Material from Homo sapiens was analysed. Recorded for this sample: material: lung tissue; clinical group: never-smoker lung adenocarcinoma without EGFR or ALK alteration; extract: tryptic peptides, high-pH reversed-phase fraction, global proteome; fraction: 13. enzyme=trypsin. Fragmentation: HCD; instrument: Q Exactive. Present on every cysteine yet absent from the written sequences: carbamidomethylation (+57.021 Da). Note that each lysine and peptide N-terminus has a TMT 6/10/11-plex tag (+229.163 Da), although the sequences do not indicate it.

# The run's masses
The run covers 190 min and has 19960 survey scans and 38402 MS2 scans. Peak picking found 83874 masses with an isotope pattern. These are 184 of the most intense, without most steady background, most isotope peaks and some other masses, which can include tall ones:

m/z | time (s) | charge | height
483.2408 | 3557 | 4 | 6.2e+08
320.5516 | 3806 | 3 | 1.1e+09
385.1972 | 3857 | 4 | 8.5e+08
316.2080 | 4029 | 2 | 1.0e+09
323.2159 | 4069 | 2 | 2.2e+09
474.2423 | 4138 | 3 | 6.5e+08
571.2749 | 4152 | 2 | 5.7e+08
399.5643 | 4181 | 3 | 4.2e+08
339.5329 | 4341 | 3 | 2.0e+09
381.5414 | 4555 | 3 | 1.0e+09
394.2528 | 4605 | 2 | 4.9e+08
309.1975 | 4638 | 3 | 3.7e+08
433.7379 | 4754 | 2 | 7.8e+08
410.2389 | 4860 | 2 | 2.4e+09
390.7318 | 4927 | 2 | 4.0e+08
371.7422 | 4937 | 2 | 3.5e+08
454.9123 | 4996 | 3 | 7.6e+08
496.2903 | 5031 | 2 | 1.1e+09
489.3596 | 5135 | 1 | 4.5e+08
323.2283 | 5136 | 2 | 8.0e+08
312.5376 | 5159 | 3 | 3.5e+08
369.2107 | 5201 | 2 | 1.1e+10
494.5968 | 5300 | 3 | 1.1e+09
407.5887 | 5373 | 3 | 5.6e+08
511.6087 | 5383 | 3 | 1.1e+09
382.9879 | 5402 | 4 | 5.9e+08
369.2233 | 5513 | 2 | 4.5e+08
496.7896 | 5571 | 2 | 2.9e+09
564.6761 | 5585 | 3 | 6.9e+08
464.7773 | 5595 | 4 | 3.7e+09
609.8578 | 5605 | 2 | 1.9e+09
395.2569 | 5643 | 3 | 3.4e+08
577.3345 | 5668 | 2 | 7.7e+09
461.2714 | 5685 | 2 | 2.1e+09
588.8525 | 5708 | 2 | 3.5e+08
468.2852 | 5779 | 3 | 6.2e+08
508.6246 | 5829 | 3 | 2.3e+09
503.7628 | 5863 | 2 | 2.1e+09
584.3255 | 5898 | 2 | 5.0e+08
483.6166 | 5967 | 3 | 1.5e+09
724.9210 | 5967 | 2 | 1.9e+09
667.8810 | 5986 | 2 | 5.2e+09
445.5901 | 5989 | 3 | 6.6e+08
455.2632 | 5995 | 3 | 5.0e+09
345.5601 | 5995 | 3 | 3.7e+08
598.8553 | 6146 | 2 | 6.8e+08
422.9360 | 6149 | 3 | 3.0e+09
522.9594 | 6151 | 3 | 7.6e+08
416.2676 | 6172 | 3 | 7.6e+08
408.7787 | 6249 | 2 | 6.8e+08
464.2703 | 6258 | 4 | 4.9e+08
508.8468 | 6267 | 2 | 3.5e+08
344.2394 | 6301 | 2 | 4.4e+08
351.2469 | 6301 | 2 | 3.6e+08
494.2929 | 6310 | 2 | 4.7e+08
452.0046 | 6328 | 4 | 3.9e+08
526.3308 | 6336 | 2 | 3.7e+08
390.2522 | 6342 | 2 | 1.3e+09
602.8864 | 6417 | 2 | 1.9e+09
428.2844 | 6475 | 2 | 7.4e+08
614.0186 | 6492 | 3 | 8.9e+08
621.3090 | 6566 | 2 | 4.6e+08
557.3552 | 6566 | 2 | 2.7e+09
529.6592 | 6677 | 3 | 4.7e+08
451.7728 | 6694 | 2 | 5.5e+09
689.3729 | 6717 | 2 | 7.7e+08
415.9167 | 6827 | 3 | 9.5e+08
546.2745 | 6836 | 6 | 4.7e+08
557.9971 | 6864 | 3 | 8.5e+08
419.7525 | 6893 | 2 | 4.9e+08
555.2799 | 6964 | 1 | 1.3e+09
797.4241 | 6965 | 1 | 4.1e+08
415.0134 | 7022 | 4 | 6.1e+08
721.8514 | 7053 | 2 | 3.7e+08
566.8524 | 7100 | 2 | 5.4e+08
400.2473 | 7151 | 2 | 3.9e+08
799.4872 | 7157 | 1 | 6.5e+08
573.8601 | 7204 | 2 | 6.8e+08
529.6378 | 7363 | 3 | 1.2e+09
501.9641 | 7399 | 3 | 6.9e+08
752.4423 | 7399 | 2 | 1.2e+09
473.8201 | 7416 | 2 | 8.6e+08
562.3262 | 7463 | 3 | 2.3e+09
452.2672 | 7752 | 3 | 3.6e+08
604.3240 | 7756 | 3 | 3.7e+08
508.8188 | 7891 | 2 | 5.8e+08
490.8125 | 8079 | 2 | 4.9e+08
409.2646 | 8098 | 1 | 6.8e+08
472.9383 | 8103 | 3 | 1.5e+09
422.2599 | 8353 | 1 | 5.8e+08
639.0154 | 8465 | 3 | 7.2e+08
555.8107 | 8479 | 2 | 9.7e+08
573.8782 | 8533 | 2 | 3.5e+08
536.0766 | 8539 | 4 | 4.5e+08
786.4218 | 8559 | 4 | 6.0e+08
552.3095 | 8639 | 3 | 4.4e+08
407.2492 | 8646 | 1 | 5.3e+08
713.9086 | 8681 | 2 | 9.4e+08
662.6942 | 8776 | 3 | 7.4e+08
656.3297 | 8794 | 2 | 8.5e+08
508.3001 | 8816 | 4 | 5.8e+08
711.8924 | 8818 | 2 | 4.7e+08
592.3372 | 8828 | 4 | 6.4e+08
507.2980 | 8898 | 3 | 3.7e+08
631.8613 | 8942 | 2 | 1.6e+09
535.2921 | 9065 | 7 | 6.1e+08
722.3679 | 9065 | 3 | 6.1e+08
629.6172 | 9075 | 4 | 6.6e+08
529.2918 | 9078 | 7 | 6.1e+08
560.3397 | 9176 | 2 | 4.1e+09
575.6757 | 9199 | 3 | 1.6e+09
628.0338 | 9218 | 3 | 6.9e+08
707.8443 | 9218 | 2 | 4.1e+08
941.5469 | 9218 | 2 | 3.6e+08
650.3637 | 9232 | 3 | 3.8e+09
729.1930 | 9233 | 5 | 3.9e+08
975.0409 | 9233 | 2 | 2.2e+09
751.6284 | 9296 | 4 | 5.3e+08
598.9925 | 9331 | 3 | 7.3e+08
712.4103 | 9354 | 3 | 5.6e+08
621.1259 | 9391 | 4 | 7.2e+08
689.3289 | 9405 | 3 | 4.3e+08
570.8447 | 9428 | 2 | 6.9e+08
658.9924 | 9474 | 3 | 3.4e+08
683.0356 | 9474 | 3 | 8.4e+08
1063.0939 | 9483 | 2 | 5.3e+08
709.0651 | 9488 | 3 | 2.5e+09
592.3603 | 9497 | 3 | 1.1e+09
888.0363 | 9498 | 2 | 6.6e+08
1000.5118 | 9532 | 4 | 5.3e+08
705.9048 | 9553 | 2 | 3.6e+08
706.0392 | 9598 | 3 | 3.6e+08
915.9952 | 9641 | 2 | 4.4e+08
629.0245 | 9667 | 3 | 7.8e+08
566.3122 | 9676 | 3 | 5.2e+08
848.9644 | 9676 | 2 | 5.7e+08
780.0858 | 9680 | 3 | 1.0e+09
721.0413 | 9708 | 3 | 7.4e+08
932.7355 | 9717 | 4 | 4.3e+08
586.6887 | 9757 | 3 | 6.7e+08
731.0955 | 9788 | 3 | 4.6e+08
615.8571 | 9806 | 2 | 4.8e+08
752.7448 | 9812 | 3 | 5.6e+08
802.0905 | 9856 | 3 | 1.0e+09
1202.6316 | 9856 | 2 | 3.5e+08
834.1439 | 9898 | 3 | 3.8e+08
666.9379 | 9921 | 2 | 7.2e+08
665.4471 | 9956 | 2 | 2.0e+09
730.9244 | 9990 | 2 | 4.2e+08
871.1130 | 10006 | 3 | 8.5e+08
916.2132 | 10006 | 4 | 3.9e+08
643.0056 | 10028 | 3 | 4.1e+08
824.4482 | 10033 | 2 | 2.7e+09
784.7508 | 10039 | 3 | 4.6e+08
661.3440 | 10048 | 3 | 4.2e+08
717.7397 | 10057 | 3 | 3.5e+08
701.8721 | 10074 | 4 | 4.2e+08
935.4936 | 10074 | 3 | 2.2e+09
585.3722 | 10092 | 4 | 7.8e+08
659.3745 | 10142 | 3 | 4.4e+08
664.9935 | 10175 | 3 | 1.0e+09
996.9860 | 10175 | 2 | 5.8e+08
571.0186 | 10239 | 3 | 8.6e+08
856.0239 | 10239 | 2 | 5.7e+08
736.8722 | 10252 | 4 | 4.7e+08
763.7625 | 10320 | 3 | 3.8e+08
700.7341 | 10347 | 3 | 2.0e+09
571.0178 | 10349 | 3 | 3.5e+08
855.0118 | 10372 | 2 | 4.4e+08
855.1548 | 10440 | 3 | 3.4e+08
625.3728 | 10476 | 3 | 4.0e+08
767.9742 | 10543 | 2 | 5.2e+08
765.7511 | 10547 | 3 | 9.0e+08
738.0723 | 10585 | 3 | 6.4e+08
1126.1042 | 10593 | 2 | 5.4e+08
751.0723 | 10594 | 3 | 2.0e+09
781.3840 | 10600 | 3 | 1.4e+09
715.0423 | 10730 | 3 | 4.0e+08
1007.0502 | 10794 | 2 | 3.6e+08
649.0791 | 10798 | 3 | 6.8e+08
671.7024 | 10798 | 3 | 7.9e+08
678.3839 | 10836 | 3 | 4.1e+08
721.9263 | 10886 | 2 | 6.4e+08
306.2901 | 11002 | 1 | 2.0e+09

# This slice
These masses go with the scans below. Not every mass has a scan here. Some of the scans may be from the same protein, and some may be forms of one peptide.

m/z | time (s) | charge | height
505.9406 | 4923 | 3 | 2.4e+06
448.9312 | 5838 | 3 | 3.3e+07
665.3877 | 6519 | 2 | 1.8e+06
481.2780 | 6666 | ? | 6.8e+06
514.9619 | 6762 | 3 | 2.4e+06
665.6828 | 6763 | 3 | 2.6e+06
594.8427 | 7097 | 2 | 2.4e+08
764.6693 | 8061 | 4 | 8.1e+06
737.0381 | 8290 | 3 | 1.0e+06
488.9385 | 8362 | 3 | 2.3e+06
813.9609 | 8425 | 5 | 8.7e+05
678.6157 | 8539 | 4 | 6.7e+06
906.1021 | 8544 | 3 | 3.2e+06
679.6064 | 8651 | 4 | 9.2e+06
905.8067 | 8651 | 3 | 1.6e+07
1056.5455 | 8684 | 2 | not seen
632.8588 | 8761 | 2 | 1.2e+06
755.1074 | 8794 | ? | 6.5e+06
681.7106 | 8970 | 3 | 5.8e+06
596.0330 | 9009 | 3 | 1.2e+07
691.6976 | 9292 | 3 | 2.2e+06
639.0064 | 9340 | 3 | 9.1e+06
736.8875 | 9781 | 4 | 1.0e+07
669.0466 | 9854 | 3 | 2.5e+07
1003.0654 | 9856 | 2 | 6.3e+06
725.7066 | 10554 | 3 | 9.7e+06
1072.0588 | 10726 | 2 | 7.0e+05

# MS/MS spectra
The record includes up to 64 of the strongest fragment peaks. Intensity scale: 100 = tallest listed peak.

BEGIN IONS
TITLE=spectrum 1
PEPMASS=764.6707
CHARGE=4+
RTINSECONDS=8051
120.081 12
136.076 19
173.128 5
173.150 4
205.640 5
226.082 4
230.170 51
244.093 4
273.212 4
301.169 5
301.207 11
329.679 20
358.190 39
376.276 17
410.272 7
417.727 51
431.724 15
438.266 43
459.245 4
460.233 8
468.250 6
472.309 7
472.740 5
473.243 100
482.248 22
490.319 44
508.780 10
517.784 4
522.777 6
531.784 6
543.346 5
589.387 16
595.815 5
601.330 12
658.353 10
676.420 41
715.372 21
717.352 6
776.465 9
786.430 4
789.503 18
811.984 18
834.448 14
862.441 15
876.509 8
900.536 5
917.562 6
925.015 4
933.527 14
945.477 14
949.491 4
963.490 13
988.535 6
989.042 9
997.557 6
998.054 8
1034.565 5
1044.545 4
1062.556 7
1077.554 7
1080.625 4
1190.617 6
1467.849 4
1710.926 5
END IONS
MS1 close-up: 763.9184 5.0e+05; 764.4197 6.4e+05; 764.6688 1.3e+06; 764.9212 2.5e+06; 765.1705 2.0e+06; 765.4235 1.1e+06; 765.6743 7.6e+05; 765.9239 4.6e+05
Assignment: AHYGGFTVQNEANKYQISVNK (prob. 0.99)
From: Fibrinogen beta chain (FGB, P02675)
Ion assignments: 473.243 [b7-H2O^2+] | 230.170 [intact tag] | 490.319 [y2] | 438.266 [b2] | 676.420 [y4] | 358.190 [b5^2+] | 482.248 [b7^2+] | 715.372 [b5] | 329.679 [b4^2+] | 136.076 [Imm-Y] | 811.984 [y10^2+] | 789.503 [y5] | 376.276 [y1] | 589.387 [y3] | 431.724 [b6^2+] | 862.441 [b6] | 834.448 [a6] | 933.527 [y12^2+] | 945.477 [b7-H2O] | 963.490 [b7] | 120.081 [Imm-F] | 601.330 [b3] | 301.207 [b1] | 658.353 [b4] | 776.465 [y9^2+] | 989.042 [y13-NH3^2+] | 998.054 [y13^2+ iso1] | 876.509 [y11^2+] | 410.272 [a2] | 1062.556 [b8] | 472.309 [y2-H2O] | 717.352 [b11^2+] | 917.562 [y6] | 531.784 [b8^2+] | 522.777 [b8-H2O^2+] | 1190.617 [b9] | 997.557 [y13^2+] | 900.536 [y6-NH3] | 543.346 [ANK internal] | 595.815 [b9^2+] | 301.169 [b3^2+] | 1034.565 [a8] | 244.093 [NE internal] | 1080.625 [y7] | 1044.545 [b8-H2O] | 273.212 [a1] | 226.082 [NE-H2O internal] | 925.015 [y12-NH3^2+]

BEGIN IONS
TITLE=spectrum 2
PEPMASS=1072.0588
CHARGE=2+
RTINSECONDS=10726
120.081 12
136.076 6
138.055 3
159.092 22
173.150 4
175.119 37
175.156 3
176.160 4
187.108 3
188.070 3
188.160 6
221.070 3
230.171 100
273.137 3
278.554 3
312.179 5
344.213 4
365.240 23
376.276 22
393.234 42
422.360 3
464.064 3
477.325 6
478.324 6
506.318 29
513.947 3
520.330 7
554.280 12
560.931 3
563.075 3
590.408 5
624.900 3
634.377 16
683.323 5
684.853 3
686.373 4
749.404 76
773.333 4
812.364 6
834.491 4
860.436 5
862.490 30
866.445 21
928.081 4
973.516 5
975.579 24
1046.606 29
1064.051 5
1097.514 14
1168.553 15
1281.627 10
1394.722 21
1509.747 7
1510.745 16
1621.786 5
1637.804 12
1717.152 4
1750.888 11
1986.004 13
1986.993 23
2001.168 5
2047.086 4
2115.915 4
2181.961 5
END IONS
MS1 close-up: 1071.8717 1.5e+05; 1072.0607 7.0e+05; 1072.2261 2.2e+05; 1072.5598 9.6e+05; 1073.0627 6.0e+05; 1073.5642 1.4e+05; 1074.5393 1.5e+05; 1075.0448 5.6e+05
Assignment: YLQDLLAWVEENQHR (prob. 0.99)
From: Plectin (PLEC, Q15149)
Ion assignments: 230.171 [intact tag] | 749.404 [b4] | 393.234 [b1] | 175.119 [y1] | 862.490 [b5] | 506.318 [b2] | 1046.606 [b7] | 975.579 [b6] | 365.240 [a1] | 159.092 [Imm-W] | 1394.722 [y11] | 634.377 [b3] | 1168.553 [y9] | 1097.514 [y8] | 1637.804 [y13] | 554.280 [y4] | 1750.888 [y14] | 1281.627 [y10] | 1509.747 [y12] | 136.076 [Imm-Y] | 812.364 [y6] | 478.324 [a2] | 312.179 [y2] | 683.323 [y5] | 834.491 [a5]

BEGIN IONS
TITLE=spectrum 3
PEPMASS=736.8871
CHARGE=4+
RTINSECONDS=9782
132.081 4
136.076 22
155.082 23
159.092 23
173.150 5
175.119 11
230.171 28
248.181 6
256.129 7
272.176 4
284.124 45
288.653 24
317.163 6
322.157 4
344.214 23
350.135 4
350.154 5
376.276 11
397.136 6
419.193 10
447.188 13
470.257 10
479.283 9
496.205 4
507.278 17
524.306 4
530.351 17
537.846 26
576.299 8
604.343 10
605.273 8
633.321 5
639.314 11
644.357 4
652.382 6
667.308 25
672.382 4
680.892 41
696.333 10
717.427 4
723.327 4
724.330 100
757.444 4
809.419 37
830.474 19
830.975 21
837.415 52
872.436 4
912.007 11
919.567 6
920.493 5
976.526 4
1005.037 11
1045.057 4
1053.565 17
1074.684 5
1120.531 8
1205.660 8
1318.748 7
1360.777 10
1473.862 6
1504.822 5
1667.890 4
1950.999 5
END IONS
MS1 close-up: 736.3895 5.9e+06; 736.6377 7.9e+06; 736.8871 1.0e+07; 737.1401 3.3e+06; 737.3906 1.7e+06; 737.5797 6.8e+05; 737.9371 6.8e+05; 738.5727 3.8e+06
Assignment: NYCGLPGEYWLGNDKISQLTR via the M+2 peak (prob. 0.99)
From: Fibrinogen beta chain (FGB, P02675)
Ion assignments: 724.330 [b4] | 837.415 [b5] | 284.124 [PGE internal] | 680.892 [y10^2+] | 809.419 [a5] | 230.171 [intact tag] | 537.846 [y7^2+] | 667.308 [b3] | 155.082 [PG internal] | 344.214 [b1] | 159.092 [Imm-W] | 136.076 [Imm-Y] | 830.975 [y12^2+ iso1] | 830.474 [y12^2+] | 507.278 [b2] | 1053.565 [y16^2+] | 447.188 [PGEY internal] | 1005.037 [y15^2+] | 912.007 [y13^2+] | 175.119 [y1] | 639.314 [a3] | 1360.777 [y10] | 696.333 [a4] | 604.343 [y5] | 479.283 [a2] | 1120.531 [b8] | 652.382 [y9^2+] | 1473.862 [y11] | 1074.684 [y7] | 717.427 [y6] | 644.357 [GNDK internal] | 976.526 [y14^2+] | 1045.057 [y16-NH3^2+] | 350.135 [GEY internal] | 672.382 [y10-NH3^2+]

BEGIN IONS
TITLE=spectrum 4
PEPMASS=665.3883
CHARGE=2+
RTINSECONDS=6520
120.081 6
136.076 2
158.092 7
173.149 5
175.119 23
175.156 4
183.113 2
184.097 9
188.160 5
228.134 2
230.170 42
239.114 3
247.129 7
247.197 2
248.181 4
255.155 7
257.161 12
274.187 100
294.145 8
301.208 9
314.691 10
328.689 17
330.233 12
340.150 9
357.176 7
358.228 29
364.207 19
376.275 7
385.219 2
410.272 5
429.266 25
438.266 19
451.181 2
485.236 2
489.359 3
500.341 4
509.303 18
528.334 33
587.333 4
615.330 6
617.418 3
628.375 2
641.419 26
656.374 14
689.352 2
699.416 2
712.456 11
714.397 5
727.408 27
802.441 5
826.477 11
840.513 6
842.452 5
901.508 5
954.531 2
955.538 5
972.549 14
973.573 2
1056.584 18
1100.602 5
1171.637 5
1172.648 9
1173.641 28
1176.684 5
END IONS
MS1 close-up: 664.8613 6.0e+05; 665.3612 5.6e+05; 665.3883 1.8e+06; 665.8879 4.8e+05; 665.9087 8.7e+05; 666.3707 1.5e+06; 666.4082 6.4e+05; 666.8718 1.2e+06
Assignment: QAVLAQTDVR (prob. 0.99)
From: Plectin (PLEC, Q15149)
Ion assignments: 274.187 [y2] | 230.170 [intact tag] | 528.334 [b3] | 358.228 [b1] | 641.419 [b4] | 429.266 [b2] | 175.119 [y1] | 1056.584 [b8] | 972.549 [y9] | 330.233 [a1] | 257.161 [y2-NH3] | 712.456 [b5] | 158.092 [y1-NH3] | 840.513 [b6] | 802.441 [y7] | 901.508 [y8] | 500.341 [a3] | 954.531 [y9-H2O] | 689.352 [y6]

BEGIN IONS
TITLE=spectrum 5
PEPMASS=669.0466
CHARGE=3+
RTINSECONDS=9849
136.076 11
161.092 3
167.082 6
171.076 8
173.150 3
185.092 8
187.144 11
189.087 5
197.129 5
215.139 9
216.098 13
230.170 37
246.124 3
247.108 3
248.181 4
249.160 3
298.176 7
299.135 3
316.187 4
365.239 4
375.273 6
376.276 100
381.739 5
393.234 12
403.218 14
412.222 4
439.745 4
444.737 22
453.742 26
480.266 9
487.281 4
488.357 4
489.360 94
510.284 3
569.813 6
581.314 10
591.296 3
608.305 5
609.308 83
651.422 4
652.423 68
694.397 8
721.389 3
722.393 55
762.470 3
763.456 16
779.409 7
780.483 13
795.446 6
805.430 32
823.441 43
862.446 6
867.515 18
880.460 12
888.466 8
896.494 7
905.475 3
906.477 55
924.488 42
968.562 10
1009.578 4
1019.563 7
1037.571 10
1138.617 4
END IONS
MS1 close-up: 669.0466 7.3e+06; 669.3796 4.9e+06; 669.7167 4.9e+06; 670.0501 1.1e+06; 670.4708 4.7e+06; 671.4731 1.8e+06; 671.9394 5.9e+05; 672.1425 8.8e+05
Assignment: YSELTTLTSQYIK (prob. 0.99)
From: Plectin (PLEC, Q15149)
Ion assignments: 376.276 [y1] | 489.360 [y2] | 609.308 [b3] | 652.423 [y3] | 722.393 [b4] | 906.477 [b6-H2O] | 823.441 [b5] | 924.488 [b6] | 230.170 [intact tag] | 805.430 [b5-H2O] | 867.515 [y5] | 763.456 [y4-NH3] | 403.218 [TLTS internal] | 780.483 [y4] | 216.098 [SQ internal] | 393.234 [b1] | 136.076 [Imm-Y] | 187.144 [LT-CO internal] | 581.314 [a3] | 968.562 [y6] | 1037.571 [b7] | 480.266 [b2] | 215.139 [LT internal] | 171.076 [TS-H2O internal] | 694.397 [a4] | 1019.563 [b7-H2O] | 896.494 [a6] | 298.176 [LTT-H2O internal] | 795.446 [a5] | 197.129 [LT-H2O internal] | 189.087 [TS internal] | 1009.578 [a7] | 1138.617 [b8] | 316.187 [LTT internal] | 365.239 [a1] | 762.470 [y4-H2O] | 591.296 [b3-H2O] | 161.092 [TS-CO internal]

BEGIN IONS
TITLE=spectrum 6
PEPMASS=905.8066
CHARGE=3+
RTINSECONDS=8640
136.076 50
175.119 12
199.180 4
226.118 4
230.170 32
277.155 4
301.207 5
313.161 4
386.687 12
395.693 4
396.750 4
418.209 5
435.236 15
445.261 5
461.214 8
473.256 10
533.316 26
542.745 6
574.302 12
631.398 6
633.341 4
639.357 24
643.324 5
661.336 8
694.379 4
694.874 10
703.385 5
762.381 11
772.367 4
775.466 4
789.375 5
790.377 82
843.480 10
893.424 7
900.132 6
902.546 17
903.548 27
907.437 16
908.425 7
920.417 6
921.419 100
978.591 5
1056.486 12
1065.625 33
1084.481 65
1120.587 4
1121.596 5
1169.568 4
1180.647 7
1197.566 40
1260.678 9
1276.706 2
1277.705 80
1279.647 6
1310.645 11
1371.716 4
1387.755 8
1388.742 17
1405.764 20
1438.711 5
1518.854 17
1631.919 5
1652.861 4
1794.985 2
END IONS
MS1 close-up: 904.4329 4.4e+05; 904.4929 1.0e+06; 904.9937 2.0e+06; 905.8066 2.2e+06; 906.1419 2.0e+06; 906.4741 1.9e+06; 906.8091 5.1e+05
Assignment: GGETSEMYLIQPDSSVKPYR (prob. 0.99)
From: Fibrinogen beta chain (FGB, P02675)
Ion assignments: 921.419 [b7] | 790.377 [b6] | 1277.705 [y9] | 1084.481 [b8] | 136.076 [Imm-Y] | 1197.566 [b9] | 1065.625 [y7] | 230.170 [intact tag] | 533.316 [y7^2+] | 639.357 [y9^2+] | 1405.764 [y10] | 1518.854 [y11] | 1388.742 [y10-NH3] | 435.236 [y3] | 175.119 [y1] | 1056.486 [a8] | 574.302 [b4] | 1310.645 [b10] | 762.381 [a6] | 843.480 [PDSSVK internal] | 473.256 [b3] | 694.874 [y10-NH3^2+] | 1260.678 [y9-NH3] | 661.336 [b5] | 1387.755 [y10-H2O] | 1180.647 [y8] | 893.424 [a7] | 631.398 [SSVK internal] | 900.132 [p-NH3^3+] | 643.324 [b5-H2O] | 445.261 [a3] | 418.209 [y3-NH3] | 978.591 [y6] | 703.385 [y10^2+] | 1438.711 [b11] | 1631.919 [y12] | 772.367 [b6-H2O] | 775.466 [y4-NH3] | 226.118 [QP internal] | 694.379 [y10-H2O^2+] | 277.155 [YL internal] | 633.341 [a5] | 1169.568 [a9] | 396.750 [y4^2+] | 1794.985 [y13]

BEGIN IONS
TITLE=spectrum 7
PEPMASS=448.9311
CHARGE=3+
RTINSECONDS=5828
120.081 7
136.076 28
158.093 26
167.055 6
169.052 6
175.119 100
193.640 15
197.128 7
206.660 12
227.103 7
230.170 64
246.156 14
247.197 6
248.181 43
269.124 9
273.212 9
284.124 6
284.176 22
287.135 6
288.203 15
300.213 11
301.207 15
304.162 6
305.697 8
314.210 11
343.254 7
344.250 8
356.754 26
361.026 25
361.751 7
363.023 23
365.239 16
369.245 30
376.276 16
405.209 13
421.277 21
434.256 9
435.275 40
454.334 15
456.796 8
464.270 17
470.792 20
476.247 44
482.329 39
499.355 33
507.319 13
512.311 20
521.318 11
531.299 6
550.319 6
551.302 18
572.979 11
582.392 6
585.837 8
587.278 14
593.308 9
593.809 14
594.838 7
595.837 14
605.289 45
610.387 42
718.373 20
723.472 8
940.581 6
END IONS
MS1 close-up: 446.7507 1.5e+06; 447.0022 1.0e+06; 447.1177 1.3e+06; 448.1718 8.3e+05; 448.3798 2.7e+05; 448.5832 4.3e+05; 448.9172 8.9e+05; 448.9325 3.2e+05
Assignment: RLQLEATER (prob. 0.99)
From: Plectin (PLEC, Q15149)
Ion assignments: 175.119 [y1] | 230.170 [intact tag] | 605.289 [y5] | 476.247 [y4] | 610.387 [b3-NH3] | 435.275 [b5^2+] | 482.329 [b2-NH3] | 499.355 [b2] | 158.093 [y1-NH3] | 512.311 [b7-H2O^2+] | 470.792 [b6^2+] | 718.373 [y6] | 193.640 [b1^2+] | 587.278 [y5-H2O] | 405.209 [y3] | 314.210 [b3^2+] | 521.318 [b7^2+] | 723.472 [b4-NH3] | 305.697 [b3-NH3^2+] | 585.837 [b8^2+] | 361.751 [b4-H2O^2+] | 287.135 [y2-NH3] | 304.162 [y2] | 940.581 [b6]

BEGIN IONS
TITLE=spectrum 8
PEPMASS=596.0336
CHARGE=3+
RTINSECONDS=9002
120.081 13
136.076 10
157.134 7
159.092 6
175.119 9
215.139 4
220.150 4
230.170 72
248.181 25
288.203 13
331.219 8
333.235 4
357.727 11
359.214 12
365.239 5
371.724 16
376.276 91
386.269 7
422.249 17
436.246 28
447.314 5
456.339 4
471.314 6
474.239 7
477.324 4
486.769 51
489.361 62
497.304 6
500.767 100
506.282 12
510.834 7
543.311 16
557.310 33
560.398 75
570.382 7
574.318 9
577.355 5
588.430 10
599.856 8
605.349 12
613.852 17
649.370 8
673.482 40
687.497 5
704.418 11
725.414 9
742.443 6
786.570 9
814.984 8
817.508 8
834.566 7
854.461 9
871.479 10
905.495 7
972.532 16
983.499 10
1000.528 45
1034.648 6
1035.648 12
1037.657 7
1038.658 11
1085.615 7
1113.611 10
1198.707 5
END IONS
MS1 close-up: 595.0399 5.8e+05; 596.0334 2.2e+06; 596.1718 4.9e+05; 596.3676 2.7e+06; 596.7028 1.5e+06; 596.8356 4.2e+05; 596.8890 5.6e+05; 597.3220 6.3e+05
Assignment: RQVEEEILALK (prob. 0.99)
From: Plectin (PLEC, Q15149)
Ion assignments: 500.767 [b6^2+] | 376.276 [y1] | 560.398 [y3] | 230.170 [intact tag] | 489.361 [y2] | 1000.528 [b6] | 673.482 [y4] | 557.310 [b7^2+] | 436.246 [b5^2+] | 613.852 [b8^2+] | 972.532 [a6] | 371.724 [b4^2+] | 983.499 [b6-NH3] | 1113.611 [b7] | 871.479 [b5] | 786.570 [y5] | 854.461 [b5-NH3] | 725.414 [b4-NH3] | 649.370 [b9^2+] | 386.269 [b1] | 1085.615 [a7] | 742.443 [b4] | 497.304 [b2-NH3]

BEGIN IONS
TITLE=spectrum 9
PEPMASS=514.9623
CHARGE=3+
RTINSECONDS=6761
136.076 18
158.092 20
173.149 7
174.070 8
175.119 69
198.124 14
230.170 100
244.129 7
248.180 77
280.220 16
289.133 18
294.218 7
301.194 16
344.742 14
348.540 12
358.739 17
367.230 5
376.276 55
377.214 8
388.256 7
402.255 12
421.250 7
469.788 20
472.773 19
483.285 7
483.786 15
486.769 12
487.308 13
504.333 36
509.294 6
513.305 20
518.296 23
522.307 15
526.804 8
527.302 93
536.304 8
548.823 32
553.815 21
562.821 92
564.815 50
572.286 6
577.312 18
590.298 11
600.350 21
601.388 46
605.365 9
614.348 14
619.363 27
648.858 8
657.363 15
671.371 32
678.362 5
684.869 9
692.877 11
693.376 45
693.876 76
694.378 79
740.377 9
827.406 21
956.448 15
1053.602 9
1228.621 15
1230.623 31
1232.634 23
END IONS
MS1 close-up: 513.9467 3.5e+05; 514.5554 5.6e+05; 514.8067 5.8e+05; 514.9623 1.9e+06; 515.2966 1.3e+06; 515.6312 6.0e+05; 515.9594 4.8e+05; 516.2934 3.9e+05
Assignment: KESYSALMR (prob. 0.99)
From: Plectin (PLEC, Q15149)
Ion assignments: 230.170 [intact tag] | 527.302 [b5^2+] | 562.821 [b6^2+] | 175.119 [y1] | 619.363 [b7^2+] | 518.296 [b5-H2O^2+] | 553.815 [b6-H2O^2+] | 827.406 [y7] | 158.092 [y1-NH3] | 289.133 [y2-NH3] | 577.312 [y5] | 136.076 [Imm-Y] | 358.739 [b2^2+] | 483.786 [b4^2+] | 956.448 [y8] | 402.255 [b3^2+] | 740.377 [y6] | 1053.602 [b5] | 294.218 [b1^2+]

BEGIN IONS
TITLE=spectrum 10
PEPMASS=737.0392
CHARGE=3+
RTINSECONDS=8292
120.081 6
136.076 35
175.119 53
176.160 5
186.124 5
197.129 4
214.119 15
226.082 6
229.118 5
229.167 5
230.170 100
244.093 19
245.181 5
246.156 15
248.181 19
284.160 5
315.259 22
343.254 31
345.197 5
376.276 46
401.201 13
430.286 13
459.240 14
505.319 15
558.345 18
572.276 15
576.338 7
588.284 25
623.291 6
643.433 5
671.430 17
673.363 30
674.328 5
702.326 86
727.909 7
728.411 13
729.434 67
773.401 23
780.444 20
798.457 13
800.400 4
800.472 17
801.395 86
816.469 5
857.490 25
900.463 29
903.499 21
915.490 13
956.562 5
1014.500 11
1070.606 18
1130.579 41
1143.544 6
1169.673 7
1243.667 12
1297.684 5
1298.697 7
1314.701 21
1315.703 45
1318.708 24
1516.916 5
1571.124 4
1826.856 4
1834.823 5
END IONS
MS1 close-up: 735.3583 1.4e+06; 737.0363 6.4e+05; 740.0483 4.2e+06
Assignment: DNENVVNEYSSE(-18.01)LEK (prob. 0.60) or DNENVVNEYSS(-18.01)ELEK (prob. 0.25)
From: Fibrinogen beta chain (FGB, P02675)
Ion assignments (first sequence): 230.170 [intact tag] | 702.326 [b4] | 801.395 [b5] | 729.434 [y4] | 376.276 [y1] | 136.076 [Imm-Y] | 900.463 [b6] | 588.284 [b3] | 773.401 [a5] | 903.499 [y6] | 505.319 [y2] | 459.240 [b2] | 798.457 [y5-H2O] | 1014.500 [b7] | 1143.544 [b8] | 345.197 [b1] | 816.469 [y5] | 674.328 [a4]

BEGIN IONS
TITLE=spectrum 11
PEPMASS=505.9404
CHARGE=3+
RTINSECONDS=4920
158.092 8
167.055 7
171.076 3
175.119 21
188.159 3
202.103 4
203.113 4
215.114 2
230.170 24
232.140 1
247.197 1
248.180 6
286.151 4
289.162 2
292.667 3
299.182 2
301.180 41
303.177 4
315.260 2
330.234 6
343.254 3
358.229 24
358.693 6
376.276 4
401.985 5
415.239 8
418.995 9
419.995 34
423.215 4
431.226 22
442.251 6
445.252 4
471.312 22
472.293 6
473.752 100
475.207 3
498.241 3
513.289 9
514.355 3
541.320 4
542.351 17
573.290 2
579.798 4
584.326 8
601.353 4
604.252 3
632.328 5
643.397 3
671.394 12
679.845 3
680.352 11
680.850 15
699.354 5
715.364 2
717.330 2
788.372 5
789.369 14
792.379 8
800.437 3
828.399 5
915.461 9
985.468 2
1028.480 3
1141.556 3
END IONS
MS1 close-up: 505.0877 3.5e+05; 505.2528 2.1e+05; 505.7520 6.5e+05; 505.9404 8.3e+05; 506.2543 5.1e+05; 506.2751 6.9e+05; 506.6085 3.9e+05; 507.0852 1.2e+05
Assignment: QLAEEDAARQR (prob. 0.99)
From: Plectin (PLEC, Q15149)
Ion assignments: 301.180 [y5^2+] | 230.170 [intact tag] | 358.229 [b1] | 471.312 [b2] | 175.119 [y1] | 542.351 [b3] | 671.394 [b4] | 513.289 [y4-NH3] | 915.461 [b6] | 584.326 [y5-NH3] | 158.092 [y1-NH3] | 358.693 [y6^2+] | 330.234 [a1] | 442.251 [y3-NH3] | 699.354 [y6-NH3] | 828.399 [y7-NH3] | 423.215 [y7^2+] | 601.353 [y5] | 303.177 [y2] | 579.798 [y10^2+] | 286.151 [y2-NH3] | 1141.556 [y10-NH3] | 800.437 [b5] | 643.397 [a4] | 1028.480 [y9-NH3] | 514.355 [a3] | 292.667 [y5-NH3^2+] | 299.182 [AAR internal]

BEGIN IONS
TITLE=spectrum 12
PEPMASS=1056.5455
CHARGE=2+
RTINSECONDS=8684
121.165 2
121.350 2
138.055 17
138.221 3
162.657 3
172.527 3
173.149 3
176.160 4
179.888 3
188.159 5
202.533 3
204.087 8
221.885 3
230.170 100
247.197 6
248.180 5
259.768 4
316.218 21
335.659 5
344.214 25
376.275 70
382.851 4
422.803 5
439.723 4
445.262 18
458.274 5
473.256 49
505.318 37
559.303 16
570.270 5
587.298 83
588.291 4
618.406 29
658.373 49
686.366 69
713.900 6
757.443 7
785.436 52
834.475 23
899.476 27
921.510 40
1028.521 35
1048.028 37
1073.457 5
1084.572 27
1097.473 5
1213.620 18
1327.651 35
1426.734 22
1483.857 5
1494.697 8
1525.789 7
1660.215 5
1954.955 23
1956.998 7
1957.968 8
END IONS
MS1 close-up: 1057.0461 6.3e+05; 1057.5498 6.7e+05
Assignment: NENVVNEYSSELEK (prob. 0.99)
From: Fibrinogen beta chain (FGB, P02675)
Ion assignments: 230.170 [intact tag] | 587.298 [b3] | 376.275 [y1] | 686.366 [b4] | 785.436 [b5] | 658.373 [a4] | 473.256 [b2] | 921.510 [y6] | 1048.028 [p-NH3^2+] | 505.318 [y2] | 1327.651 [y9] | 1028.521 [b7] | 618.406 [y3] | 899.476 [b6] | 1084.572 [y7] | 344.214 [b1] | 834.475 [y5] | 1426.734 [y10] | 316.218 [a1] | 1213.620 [y8] | 445.262 [a2] | 559.303 [a3] | 1494.697 [b11] | 757.443 [a5] | 1525.789 [y11] | 570.270 [b3-NH3]

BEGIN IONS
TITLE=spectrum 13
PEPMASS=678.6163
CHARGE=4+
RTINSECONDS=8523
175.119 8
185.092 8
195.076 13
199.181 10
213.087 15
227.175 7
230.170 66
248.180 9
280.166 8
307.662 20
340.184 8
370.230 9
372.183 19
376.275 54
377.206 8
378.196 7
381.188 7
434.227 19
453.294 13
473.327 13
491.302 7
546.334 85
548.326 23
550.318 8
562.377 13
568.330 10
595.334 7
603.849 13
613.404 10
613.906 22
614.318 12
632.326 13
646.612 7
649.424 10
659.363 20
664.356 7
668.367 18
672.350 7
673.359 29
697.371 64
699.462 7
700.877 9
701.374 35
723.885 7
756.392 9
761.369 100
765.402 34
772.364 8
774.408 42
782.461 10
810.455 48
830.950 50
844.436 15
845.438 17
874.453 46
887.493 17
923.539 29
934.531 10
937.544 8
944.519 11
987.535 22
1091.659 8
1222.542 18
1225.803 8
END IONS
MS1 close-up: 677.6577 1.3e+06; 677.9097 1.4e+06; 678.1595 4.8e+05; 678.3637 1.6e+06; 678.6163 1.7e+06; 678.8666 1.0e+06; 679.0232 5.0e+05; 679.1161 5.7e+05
Assignment: M(+15.99)GPTELLIEM(+15.99)EDWKGDK (prob. 0.90)
From: Fibrinogen beta chain (FGB, P02675)
Ion assignments: 761.369 [b5] | 546.334 [y5^2+] | 230.170 [intact tag] | 697.371 [b5-CH4SO] | 376.275 [y1] | 810.455 [b6-CH4SO] | 874.453 [b6] | 923.539 [b7-CH4SO] | 548.326 [y3] | 987.535 [b7] | 659.363 [y7-H2O^2+] | 434.227 [b2] | 668.367 [y7^2+] | 453.294 [y4^2+] | 632.326 [b4] | 603.849 [y6^2+] | 614.318 [b4-H2O] | 568.330 [b4-CH4SO] | 370.230 [b2-CH4SO] | 377.206 [b1] | 1091.659 [y5] | 491.302 [y2] | 595.334 [y6-NH3^2+]

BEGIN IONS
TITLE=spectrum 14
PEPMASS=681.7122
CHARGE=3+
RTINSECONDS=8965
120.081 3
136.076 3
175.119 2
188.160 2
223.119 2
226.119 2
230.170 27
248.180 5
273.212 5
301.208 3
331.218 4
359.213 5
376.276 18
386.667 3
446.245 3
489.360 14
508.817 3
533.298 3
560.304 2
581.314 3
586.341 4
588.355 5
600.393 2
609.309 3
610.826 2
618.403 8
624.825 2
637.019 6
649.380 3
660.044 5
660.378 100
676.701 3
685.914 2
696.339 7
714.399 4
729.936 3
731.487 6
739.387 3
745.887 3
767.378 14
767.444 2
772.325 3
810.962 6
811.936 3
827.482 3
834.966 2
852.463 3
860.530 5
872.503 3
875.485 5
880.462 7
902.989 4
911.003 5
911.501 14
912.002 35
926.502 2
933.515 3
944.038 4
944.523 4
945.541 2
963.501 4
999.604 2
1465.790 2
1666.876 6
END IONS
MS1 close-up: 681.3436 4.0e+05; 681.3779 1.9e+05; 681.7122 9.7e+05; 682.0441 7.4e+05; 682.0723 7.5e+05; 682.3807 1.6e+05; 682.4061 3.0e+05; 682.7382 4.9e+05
Assignment: ESYSALM(+15.99)RELELK (prob. 0.99)
From: Plectin (PLEC, Q15149)
Ion assignments: 660.378 [p-CH4SO^3+] | 230.170 [intact tag] | 376.276 [y1] | 489.360 [y2] | 767.378 [b5] | 618.403 [y3] | 880.462 [b6] | 696.339 [b4] | 731.487 [y4] | 359.213 [b1] | 860.530 [y5] | 963.501 [b7-CH4SO] | 331.218 [a1] | 446.245 [b2] | 581.314 [a3] | 136.076 [Imm-Y] | 508.817 [y6^2+] | 739.387 [a5] | 533.298 [y11^3+] | 852.463 [a6] | 609.309 [b3] | 600.393 [y3-H2O] | 999.604 [y6-NH3]

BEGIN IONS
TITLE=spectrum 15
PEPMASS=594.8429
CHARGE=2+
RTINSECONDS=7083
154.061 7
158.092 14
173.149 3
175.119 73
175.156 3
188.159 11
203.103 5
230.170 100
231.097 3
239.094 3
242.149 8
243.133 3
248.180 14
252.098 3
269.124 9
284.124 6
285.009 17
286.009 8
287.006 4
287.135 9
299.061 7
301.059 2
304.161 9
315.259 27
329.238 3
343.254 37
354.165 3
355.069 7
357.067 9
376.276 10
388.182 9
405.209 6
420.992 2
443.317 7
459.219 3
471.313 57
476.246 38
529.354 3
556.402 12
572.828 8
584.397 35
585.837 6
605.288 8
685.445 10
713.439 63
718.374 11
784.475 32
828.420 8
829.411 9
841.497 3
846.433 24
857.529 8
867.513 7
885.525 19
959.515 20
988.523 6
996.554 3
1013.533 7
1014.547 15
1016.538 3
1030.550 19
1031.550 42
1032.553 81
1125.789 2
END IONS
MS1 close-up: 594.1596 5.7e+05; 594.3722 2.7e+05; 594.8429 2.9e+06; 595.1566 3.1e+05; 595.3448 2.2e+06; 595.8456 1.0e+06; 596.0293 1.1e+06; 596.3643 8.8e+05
Against scan 7, the neutral mass is about 156.10 Da lighter. The peaks in common include that scan's y1, y2, y3, y4, y5 and y6. Shifted by that mass: that scan's b2 to 343.254 (b1 here), b6 to 784.475 (b5 here).
Assignment: LQLEATER (prob. 0.99)
From: Plectin (PLEC, Q15149)
Ion assignments: 230.170 [intact tag] | 175.119 [y1] | 713.439 [b4] | 471.313 [b2] | 476.246 [y4] | 343.254 [b1] | 584.397 [b3] | 784.475 [b5] | 315.259 [a1] | 846.433 [y7] | 885.525 [b6] | 158.092 [y1-NH3] | 556.402 [a3] | 718.374 [y6] | 685.445 [a4] | 304.161 [y2] | 829.411 [y7-NH3] | 388.182 [y3-NH3] | 287.135 [y2-NH3] | 605.288 [y5] | 857.529 [a6] | 242.149 [QL internal] | 828.420 [y7-H2O] | 867.513 [b6-H2O] | 443.317 [a2] | 585.837 [p-H2O^2+] | 405.209 [y3] | 203.103 [TE-CO internal] | 231.097 [TE internal] | 459.219 [y4-NH3] | 243.133 [LE internal] | 996.554 [b7-H2O]

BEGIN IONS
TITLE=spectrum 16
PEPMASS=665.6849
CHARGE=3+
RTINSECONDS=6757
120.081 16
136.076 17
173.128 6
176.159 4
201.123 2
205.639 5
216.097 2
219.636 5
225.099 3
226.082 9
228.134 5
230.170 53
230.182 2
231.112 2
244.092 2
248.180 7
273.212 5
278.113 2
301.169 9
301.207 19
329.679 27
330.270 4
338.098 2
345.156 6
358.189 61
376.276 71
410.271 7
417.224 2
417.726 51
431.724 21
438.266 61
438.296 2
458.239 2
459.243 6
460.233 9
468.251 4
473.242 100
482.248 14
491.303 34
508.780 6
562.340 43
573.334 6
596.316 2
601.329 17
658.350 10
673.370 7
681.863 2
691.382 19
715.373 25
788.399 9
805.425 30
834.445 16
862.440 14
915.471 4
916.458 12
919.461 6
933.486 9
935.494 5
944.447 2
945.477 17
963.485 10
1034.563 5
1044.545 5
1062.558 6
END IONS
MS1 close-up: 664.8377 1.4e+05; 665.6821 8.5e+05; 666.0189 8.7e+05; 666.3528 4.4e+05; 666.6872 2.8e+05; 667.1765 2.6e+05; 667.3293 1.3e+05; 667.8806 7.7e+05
Compared with scan 1, the neutral mass is about 1060.62 Da lighter. The peaks in common include scan 1's b5, b5^2+, b6, b6^2+, b7, b7^2+, b8 and y1.
Assignment: AHYGGFTVQNEAN(+0.98)K (prob. 0.99)
From: Fibrinogen beta chain (FGB, P02675)
Ion assignments: 473.242 [b7-H2O^2+] | 376.276 [y1] | 358.189 [b5^2+] | 438.266 [b2] | 230.170 [intact tag] | 562.340 [y3] | 491.303 [y2] | 805.425 [y5] | 329.679 [b4^2+] | 715.373 [b5] | 431.724 [b6^2+] | 691.382 [y4] | 301.207 [b1] | 136.076 [Imm-Y] | 945.477 [b7-H2O] | 601.329 [b3] | 120.081 [Imm-F] | 834.445 [a6] | 862.440 [b6] | 482.248 [b7^2+] | 916.458 [y6-NH3] | 658.350 [b4] | 963.485 [b7] | 226.082 [NE-H2O internal] | 933.486 [y6] | 301.169 [b3^2+] | 788.399 [y5-NH3] | 410.271 [a2] | 673.370 [y4-H2O] | 173.128 [TV-CO internal] | 1062.558 [b8] | 573.334 [a3] | 228.134 [VQ internal] | 273.212 [a1] | 935.494 [a7] | 1034.563 [a8] | 219.636 [b2^2+] | 1044.545 [b8-H2O] | 915.471 [y6-H2O] | 216.097 [NE-CO internal] | 278.113 [YGG internal] | 244.092 [NE internal] | 201.123 [TV internal] | 458.239 [y6-H2O^2+]

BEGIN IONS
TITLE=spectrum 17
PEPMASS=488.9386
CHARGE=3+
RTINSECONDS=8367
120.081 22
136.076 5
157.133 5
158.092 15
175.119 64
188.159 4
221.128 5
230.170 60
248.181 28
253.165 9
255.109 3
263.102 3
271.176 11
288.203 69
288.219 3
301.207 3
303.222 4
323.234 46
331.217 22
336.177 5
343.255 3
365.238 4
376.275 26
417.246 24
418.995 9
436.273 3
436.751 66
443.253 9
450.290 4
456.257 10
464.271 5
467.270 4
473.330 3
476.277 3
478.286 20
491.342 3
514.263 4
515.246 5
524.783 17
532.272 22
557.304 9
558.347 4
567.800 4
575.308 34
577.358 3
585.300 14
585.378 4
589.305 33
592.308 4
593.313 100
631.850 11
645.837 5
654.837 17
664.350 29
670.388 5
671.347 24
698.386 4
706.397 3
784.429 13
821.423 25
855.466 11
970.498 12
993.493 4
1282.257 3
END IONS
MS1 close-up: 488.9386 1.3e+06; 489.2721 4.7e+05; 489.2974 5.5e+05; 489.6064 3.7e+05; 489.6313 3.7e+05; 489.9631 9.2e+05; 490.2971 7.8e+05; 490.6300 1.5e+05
Assignment: TFDALRDELR (prob. 0.99)
From: Plectin (PLEC, Q15149)
Ion assignments: 593.313 [b3] | 288.203 [y2] | 436.751 [y7^2+] | 175.119 [y1] | 230.170 [intact tag] | 575.308 [b3-H2O] | 589.305 [b8^2+] | 664.350 [b4] | 671.347 [y5-NH3] | 417.246 [y3] | 331.217 [b1] | 532.272 [y4] | 120.081 [Imm-F] | 478.286 [b2] | 524.783 [b7^2+] | 158.092 [y1-NH3] | 784.429 [y6-NH3] | 970.498 [y8-NH3] | 855.466 [y7-NH3] | 271.176 [y2-NH3] | 456.257 [DALR internal] | 336.177 [y5-NH3^2+] | 515.246 [y4-NH3] | 514.263 [y4-H2O] | 567.800 [y9^2+] | 303.222 [a1] | 467.270 [b6^2+] | 450.290 [a2] | 263.102 [FD internal]

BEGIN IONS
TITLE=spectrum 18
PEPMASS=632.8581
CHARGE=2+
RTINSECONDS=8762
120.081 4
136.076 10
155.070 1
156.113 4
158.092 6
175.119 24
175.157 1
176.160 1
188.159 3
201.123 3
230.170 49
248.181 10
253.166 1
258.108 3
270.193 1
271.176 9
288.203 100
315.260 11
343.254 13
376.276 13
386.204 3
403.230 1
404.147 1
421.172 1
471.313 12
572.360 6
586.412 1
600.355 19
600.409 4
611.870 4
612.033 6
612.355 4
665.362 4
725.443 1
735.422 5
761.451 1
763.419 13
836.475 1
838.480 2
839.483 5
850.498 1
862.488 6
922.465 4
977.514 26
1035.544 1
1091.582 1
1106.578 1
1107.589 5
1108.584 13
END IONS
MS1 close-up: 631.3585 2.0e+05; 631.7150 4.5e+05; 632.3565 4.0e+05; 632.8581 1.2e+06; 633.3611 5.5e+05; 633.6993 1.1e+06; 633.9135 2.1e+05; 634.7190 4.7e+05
Assignment: IQEYVDLR (prob. 0.99)
From: Plectin (PLEC, Q15149)
Ion assignments: 288.203 [y2] | 230.170 [intact tag] | 977.514 [b6] | 175.119 [y1] | 600.355 [b3] | 763.419 [b4] | 343.254 [b1] | 471.313 [b2] | 315.260 [a1] | 136.076 [Imm-Y] | 271.176 [y2-NH3] | 158.092 [y1-NH3] | 862.488 [b5] | 572.360 [a3] | 735.422 [a4] | 922.465 [y7] | 665.362 [y5] | 258.108 [QE internal] | 386.204 [y3-NH3] | 421.172 [QEY internal] | 403.230 [y3] | 270.193 [y2-H2O]

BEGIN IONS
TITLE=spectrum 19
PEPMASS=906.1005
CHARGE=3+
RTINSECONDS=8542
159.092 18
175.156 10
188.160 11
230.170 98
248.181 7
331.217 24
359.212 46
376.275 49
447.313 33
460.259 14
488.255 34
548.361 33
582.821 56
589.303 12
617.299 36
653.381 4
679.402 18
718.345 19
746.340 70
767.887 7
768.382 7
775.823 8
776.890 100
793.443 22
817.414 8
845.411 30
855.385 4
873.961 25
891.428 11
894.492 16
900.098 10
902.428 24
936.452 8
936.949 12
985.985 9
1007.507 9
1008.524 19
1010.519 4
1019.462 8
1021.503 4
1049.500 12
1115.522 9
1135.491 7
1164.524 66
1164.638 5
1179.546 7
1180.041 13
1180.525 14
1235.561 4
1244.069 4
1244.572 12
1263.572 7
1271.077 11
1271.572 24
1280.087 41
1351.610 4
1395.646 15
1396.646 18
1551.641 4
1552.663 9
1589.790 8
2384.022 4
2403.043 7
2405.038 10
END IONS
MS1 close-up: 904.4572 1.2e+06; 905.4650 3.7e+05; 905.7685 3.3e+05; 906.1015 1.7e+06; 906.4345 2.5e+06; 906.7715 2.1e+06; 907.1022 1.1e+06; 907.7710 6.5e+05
Assignment: EEEEVGFDWSDRNTNMTAK (prob. 0.99)
From: Plectin (PLEC, Q15149)
Ion assignments: 776.890 [y11^2+] | 230.170 [intact tag] | 746.340 [b4] | 1164.524 [b8] | 582.821 [y8^2+] | 376.275 [y1] | 359.212 [b1] | 617.299 [b3] | 488.255 [b2] | 548.361 [y3] | 447.313 [y2] | 845.411 [b5] | 331.217 [a1] | 902.428 [b6] | 793.443 [y5] | 718.345 [a4] | 159.092 [Imm-W] | 679.402 [y4] | 894.492 [y6] | 460.259 [a2] | 1180.041 [y18^2+ iso1] | 1049.500 [b7] | 936.949 [y14^2+ iso1] | 589.303 [a3] | 900.098 [p-H2O^3+] | 1552.663 [b11] | 985.985 [y15^2+] | 936.452 [y14^2+] | 817.414 [a5] | 1019.462 [b15^2+] | 1135.491 [b17^2+] | 768.382 [y11-NH3^2+] | 1179.546 [y18^2+] | 767.887 [y11-H2O^2+] | 1164.638 [y8] | 1021.503 [a7]

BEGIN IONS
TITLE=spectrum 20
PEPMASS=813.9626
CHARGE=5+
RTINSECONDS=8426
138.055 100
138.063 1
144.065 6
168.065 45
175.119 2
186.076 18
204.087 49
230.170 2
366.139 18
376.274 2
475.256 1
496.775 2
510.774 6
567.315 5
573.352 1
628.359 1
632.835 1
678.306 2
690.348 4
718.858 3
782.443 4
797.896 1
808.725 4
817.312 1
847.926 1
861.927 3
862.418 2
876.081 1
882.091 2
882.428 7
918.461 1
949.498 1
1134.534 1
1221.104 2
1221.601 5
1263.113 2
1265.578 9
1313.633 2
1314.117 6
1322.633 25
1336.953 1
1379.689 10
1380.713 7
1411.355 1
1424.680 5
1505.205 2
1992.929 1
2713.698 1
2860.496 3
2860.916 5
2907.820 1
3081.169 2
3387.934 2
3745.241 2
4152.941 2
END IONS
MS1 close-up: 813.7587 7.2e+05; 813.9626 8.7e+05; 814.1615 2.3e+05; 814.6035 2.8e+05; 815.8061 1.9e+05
Assignment: YRGTAGNALMDGASQLMGEN(+1622.58)R via the M+2 peak (prob. 0.90)
From: Fibrinogen beta chain (FGB, P02675)
Ion assignments: 138.055 [HexNAc fragment] | 204.087 [HexNAc] | 168.065 [HexNAc-2H2O] | 1322.633 [Y1^2+] | 366.139 [HexHexNAc] | 186.076 [HexNAc-H2O] | 1379.689 [b11] | 882.428 [Y1^3+ iso1] | 144.065 [HexNAc fragment] | 510.774 [b8^2+] | 1221.601 [Y0^2+ iso1] | 567.315 [b9^2+] | 690.348 [b11^2+] | 718.858 [b12^2+] | 861.927 [b15^2+] | 1505.205 [Y3^2+] | 882.091 [Y1^3+] | 175.119 [y1] | 1221.104 [Y0^2+] | 230.170 [intact tag] | 949.498 [b7] | 918.461 [b16^2+] | 475.256 [b7^2+] | 632.835 [b10^2+] | 797.896 [b14^2+]

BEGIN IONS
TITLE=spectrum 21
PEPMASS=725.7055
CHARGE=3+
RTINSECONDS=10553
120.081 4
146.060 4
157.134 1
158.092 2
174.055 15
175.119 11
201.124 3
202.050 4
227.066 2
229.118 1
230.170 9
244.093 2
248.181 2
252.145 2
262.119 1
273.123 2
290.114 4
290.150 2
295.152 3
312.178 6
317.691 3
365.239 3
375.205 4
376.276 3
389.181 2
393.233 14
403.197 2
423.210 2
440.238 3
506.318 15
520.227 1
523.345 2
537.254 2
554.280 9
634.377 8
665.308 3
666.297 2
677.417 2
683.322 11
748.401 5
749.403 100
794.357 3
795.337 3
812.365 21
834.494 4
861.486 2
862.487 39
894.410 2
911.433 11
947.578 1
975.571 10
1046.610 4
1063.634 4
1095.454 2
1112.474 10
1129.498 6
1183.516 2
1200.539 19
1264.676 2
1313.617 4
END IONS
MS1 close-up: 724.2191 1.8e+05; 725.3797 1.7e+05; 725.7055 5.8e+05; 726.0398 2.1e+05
Relative to scan 2, this peptide measures about 31.99 Da heavier. Recurring here: that scan's b5, b6, b7, y1, y2, y4, y5 and y6. Shifted by that mass: that scan's y8 to 1129.498, y9 to 1200.539, y10 to 1313.617.
Assignment: YLQDLLAW(+31.99)VEENQHR (prob. 0.90)
From: Plectin (PLEC, Q15149)
Ion assignments: 749.403 [b4] | 862.487 [b5] | 812.365 [y6] | 1200.539 [y9] | 506.318 [b2] | 393.233 [b1] | 683.322 [y5] | 911.433 [y7] | 175.119 [y1] | 1112.474 [y8-NH3] | 975.571 [b6] | 554.280 [y4] | 230.170 [intact tag] | 634.377 [b3] | 312.178 [y2] | 1129.498 [y8] | 834.494 [a5] | 1046.610 [b7] | 290.114 [AW(+31.99) internal] | 1313.617 [y10] | 365.239 [a1] | 440.238 [y3] | 794.357 [y6-H2O] | 665.308 [y5-H2O] | 201.124 [DL-CO internal] | 295.152 [y2-NH3] | 795.337 [y6-NH3] | 537.254 [y4-NH3] | 894.410 [y7-NH3] | 666.297 [y5-NH3] | 1264.676 [b8] | 158.092 [y1-NH3] | 389.181 [AW(+31.99)V internal] | 1183.516 [y9-NH3] | 403.197 [LAW(+31.99) internal] | 423.210 [y3-NH3] | 244.093 [QD internal] | 947.578 [a6] | 229.118 [DL internal] | 262.119 [AW(+31.99)-CO internal]

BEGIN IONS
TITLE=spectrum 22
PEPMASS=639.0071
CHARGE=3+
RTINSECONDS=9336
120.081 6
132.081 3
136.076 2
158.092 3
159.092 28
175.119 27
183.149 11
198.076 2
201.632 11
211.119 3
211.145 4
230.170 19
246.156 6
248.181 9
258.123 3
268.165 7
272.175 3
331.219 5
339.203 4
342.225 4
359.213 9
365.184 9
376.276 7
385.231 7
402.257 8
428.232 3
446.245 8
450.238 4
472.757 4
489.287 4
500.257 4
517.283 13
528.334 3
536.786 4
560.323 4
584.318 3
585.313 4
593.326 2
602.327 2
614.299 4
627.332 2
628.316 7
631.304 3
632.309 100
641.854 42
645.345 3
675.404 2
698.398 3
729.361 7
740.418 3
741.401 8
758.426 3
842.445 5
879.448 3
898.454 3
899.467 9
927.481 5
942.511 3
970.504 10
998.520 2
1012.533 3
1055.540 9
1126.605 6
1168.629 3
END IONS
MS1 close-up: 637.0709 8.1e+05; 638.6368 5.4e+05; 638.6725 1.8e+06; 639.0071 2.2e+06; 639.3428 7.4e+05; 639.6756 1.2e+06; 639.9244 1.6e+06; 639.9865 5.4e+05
Assignment: ESADPLGAWLQDARR via the M+1 peak (prob. 0.99)
From: Plectin (PLEC, Q15149)
Ion assignments: 632.309 [b4] | 641.854 [y11^2+] | 159.092 [Imm-W] | 175.119 [y1] | 230.170 [intact tag] | 517.283 [b3] | 201.632 [y3^2+] | 183.149 [PL-CO internal] | 970.504 [b8] | 359.213 [b1] | 1055.540 [y9-NH3] | 899.467 [b7] | 446.245 [b2] | 741.401 [y6-NH3] | 402.257 [y3] | 268.165 [PLG internal] | 628.316 [y5-NH3] | 729.361 [b5] | 385.231 [y3-NH3] | 331.219 [y2] | 927.481 [y7-NH3] | 842.445 [b6] | 536.786 [y9^2+] | 339.203 [PLGA internal] | 489.287 [a3] | 500.257 [y4-NH3] | 614.299 [b4-H2O] | 211.145 [PL internal] | 472.757 [y7^2+] | 740.418 [y6-H2O] | 158.092 [y1-NH3] | 1168.629 [y10-NH3] | 584.318 [y10-H2O^2+] | 428.232 [b2-H2O] | 258.123 [AW internal] | 645.345 [y5] | 758.426 [y6] | 942.511 [a8] | 627.332 [y5-H2O] | 593.326 [y10^2+] | 998.520 [y8-NH3]

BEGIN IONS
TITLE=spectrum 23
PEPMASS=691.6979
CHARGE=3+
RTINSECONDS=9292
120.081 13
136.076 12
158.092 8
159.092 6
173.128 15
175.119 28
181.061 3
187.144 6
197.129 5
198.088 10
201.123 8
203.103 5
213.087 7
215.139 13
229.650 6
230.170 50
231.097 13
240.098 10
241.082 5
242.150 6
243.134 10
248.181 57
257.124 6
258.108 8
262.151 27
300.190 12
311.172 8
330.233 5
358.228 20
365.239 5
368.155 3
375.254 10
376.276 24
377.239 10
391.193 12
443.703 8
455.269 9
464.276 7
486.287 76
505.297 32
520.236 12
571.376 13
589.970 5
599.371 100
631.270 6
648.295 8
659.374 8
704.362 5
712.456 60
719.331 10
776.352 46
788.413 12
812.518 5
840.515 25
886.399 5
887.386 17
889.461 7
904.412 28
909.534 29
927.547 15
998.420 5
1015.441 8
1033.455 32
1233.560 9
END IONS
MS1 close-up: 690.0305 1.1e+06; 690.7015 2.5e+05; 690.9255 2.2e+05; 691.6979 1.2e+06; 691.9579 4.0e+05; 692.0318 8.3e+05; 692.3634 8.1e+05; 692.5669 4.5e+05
Assignment: QQLLQSLEQGAQEESR (prob. 0.99)
From: Plectin (PLEC, Q15149)
Ion assignments: 599.371 [b3] | 486.287 [b2] | 712.456 [b4] | 230.170 [intact tag] | 776.352 [y7] | 1033.455 [y9] | 909.534 [b6-H2O] | 904.412 [y8] | 175.119 [y1] | 262.151 [y2] | 840.515 [b5] | 358.228 [b1] | 887.386 [y8-NH3] | 173.128 [SL-CO internal] | 927.547 [b6] | 571.376 [a3] | 215.139 [LE-CO internal] | 391.193 [y3] | 520.236 [y4] | 243.134 [LE internal] | 240.098 [EQ-H2O internal] | 719.331 [y6] | 1233.560 [y11] | 158.092 [y1-NH3] | 648.295 [y5] | 258.108 [EQ internal] | 1015.441 [y9-H2O] | 201.123 [SL internal] | 443.703 [y8-H2O^2+] | 242.150 [QL internal] | 257.124 [QGA internal] | 631.270 [y5-NH3] | 812.518 [a5] | 330.233 [a1] | 886.399 [y8-H2O]

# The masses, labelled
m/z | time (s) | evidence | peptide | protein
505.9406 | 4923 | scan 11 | QLAEEDAARQR | PLEC
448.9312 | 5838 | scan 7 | RLQLEATER | PLEC
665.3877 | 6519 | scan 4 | QAVLAQTDVR | PLEC
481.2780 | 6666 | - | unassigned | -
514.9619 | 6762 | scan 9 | KESYSALMR | PLEC
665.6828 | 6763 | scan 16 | AHYGGFTVQNEAN(+0.98)K | FGB
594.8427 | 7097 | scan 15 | LQLEATER | PLEC
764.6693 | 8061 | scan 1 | AHYGGFTVQNEANKYQISVNK | FGB
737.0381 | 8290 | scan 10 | DNENVVNEYSSE(-18.01)LEK (site uncertain) | FGB
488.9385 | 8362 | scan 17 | TFDALRDELR | PLEC
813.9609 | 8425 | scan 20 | YRGTAGNALMDGASQLMGEN(+1622.58)R via the M+2 peak | FGB
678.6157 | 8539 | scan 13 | M(+15.99)GPTELLIEM(+15.99)EDWKGDK | FGB
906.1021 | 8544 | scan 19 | EEEEVGFDWSDRNTNMTAK | PLEC
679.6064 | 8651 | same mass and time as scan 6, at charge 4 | GGETSEMYLIQPDSSVKPYR | FGB
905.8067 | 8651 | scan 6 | GGETSEMYLIQPDSSVKPYR | FGB
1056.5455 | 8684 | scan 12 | NENVVNEYSSELEK | FGB
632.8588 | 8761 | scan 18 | IQEYVDLR | PLEC
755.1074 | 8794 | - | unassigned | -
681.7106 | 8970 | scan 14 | ESYSALM(+15.99)RELELK | PLEC
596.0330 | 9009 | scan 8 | RQVEEEILALK | PLEC
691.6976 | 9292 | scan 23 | QQLLQSLEQGAQEESR | PLEC
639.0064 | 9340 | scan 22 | ESADPLGAWLQDARR via the M+1 peak | PLEC
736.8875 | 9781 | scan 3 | NYCGLPGEYWLGNDKISQLTR via the M+2 peak | FGB
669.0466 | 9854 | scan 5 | YSELTTLTSQYIK | PLEC
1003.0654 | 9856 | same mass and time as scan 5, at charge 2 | YSELTTLTSQYIK | PLEC
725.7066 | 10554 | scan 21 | YLQDLLAW(+31.99)VEENQHR | PLEC
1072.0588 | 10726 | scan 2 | YLQDLLAWVEENQHR | PLEC

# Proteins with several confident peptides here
- Scans 1, 3, 6, 10, 12, 13, 16 and 20: 8 peptides of Fibrinogen beta chain (FGB, P02675). These scans cover residues 164-178, 248-267, 314-351 and 354-395 of its 491 residues.
- Scans 2, 4, 5, 7, 8, 9, 11, 14, 15, 17, 18, 19, 21, 22 and 23: 14 peptides of Plectin (PLEC, Q15149). These scans cover residues 661-675, 773-805, 1103-1118, 1282-1291, 1326-1335, 1351-1365, 1450-1457, 1460-1472, 1595-1603, 1955-1965 and 2058-2068 of its 4684 residues.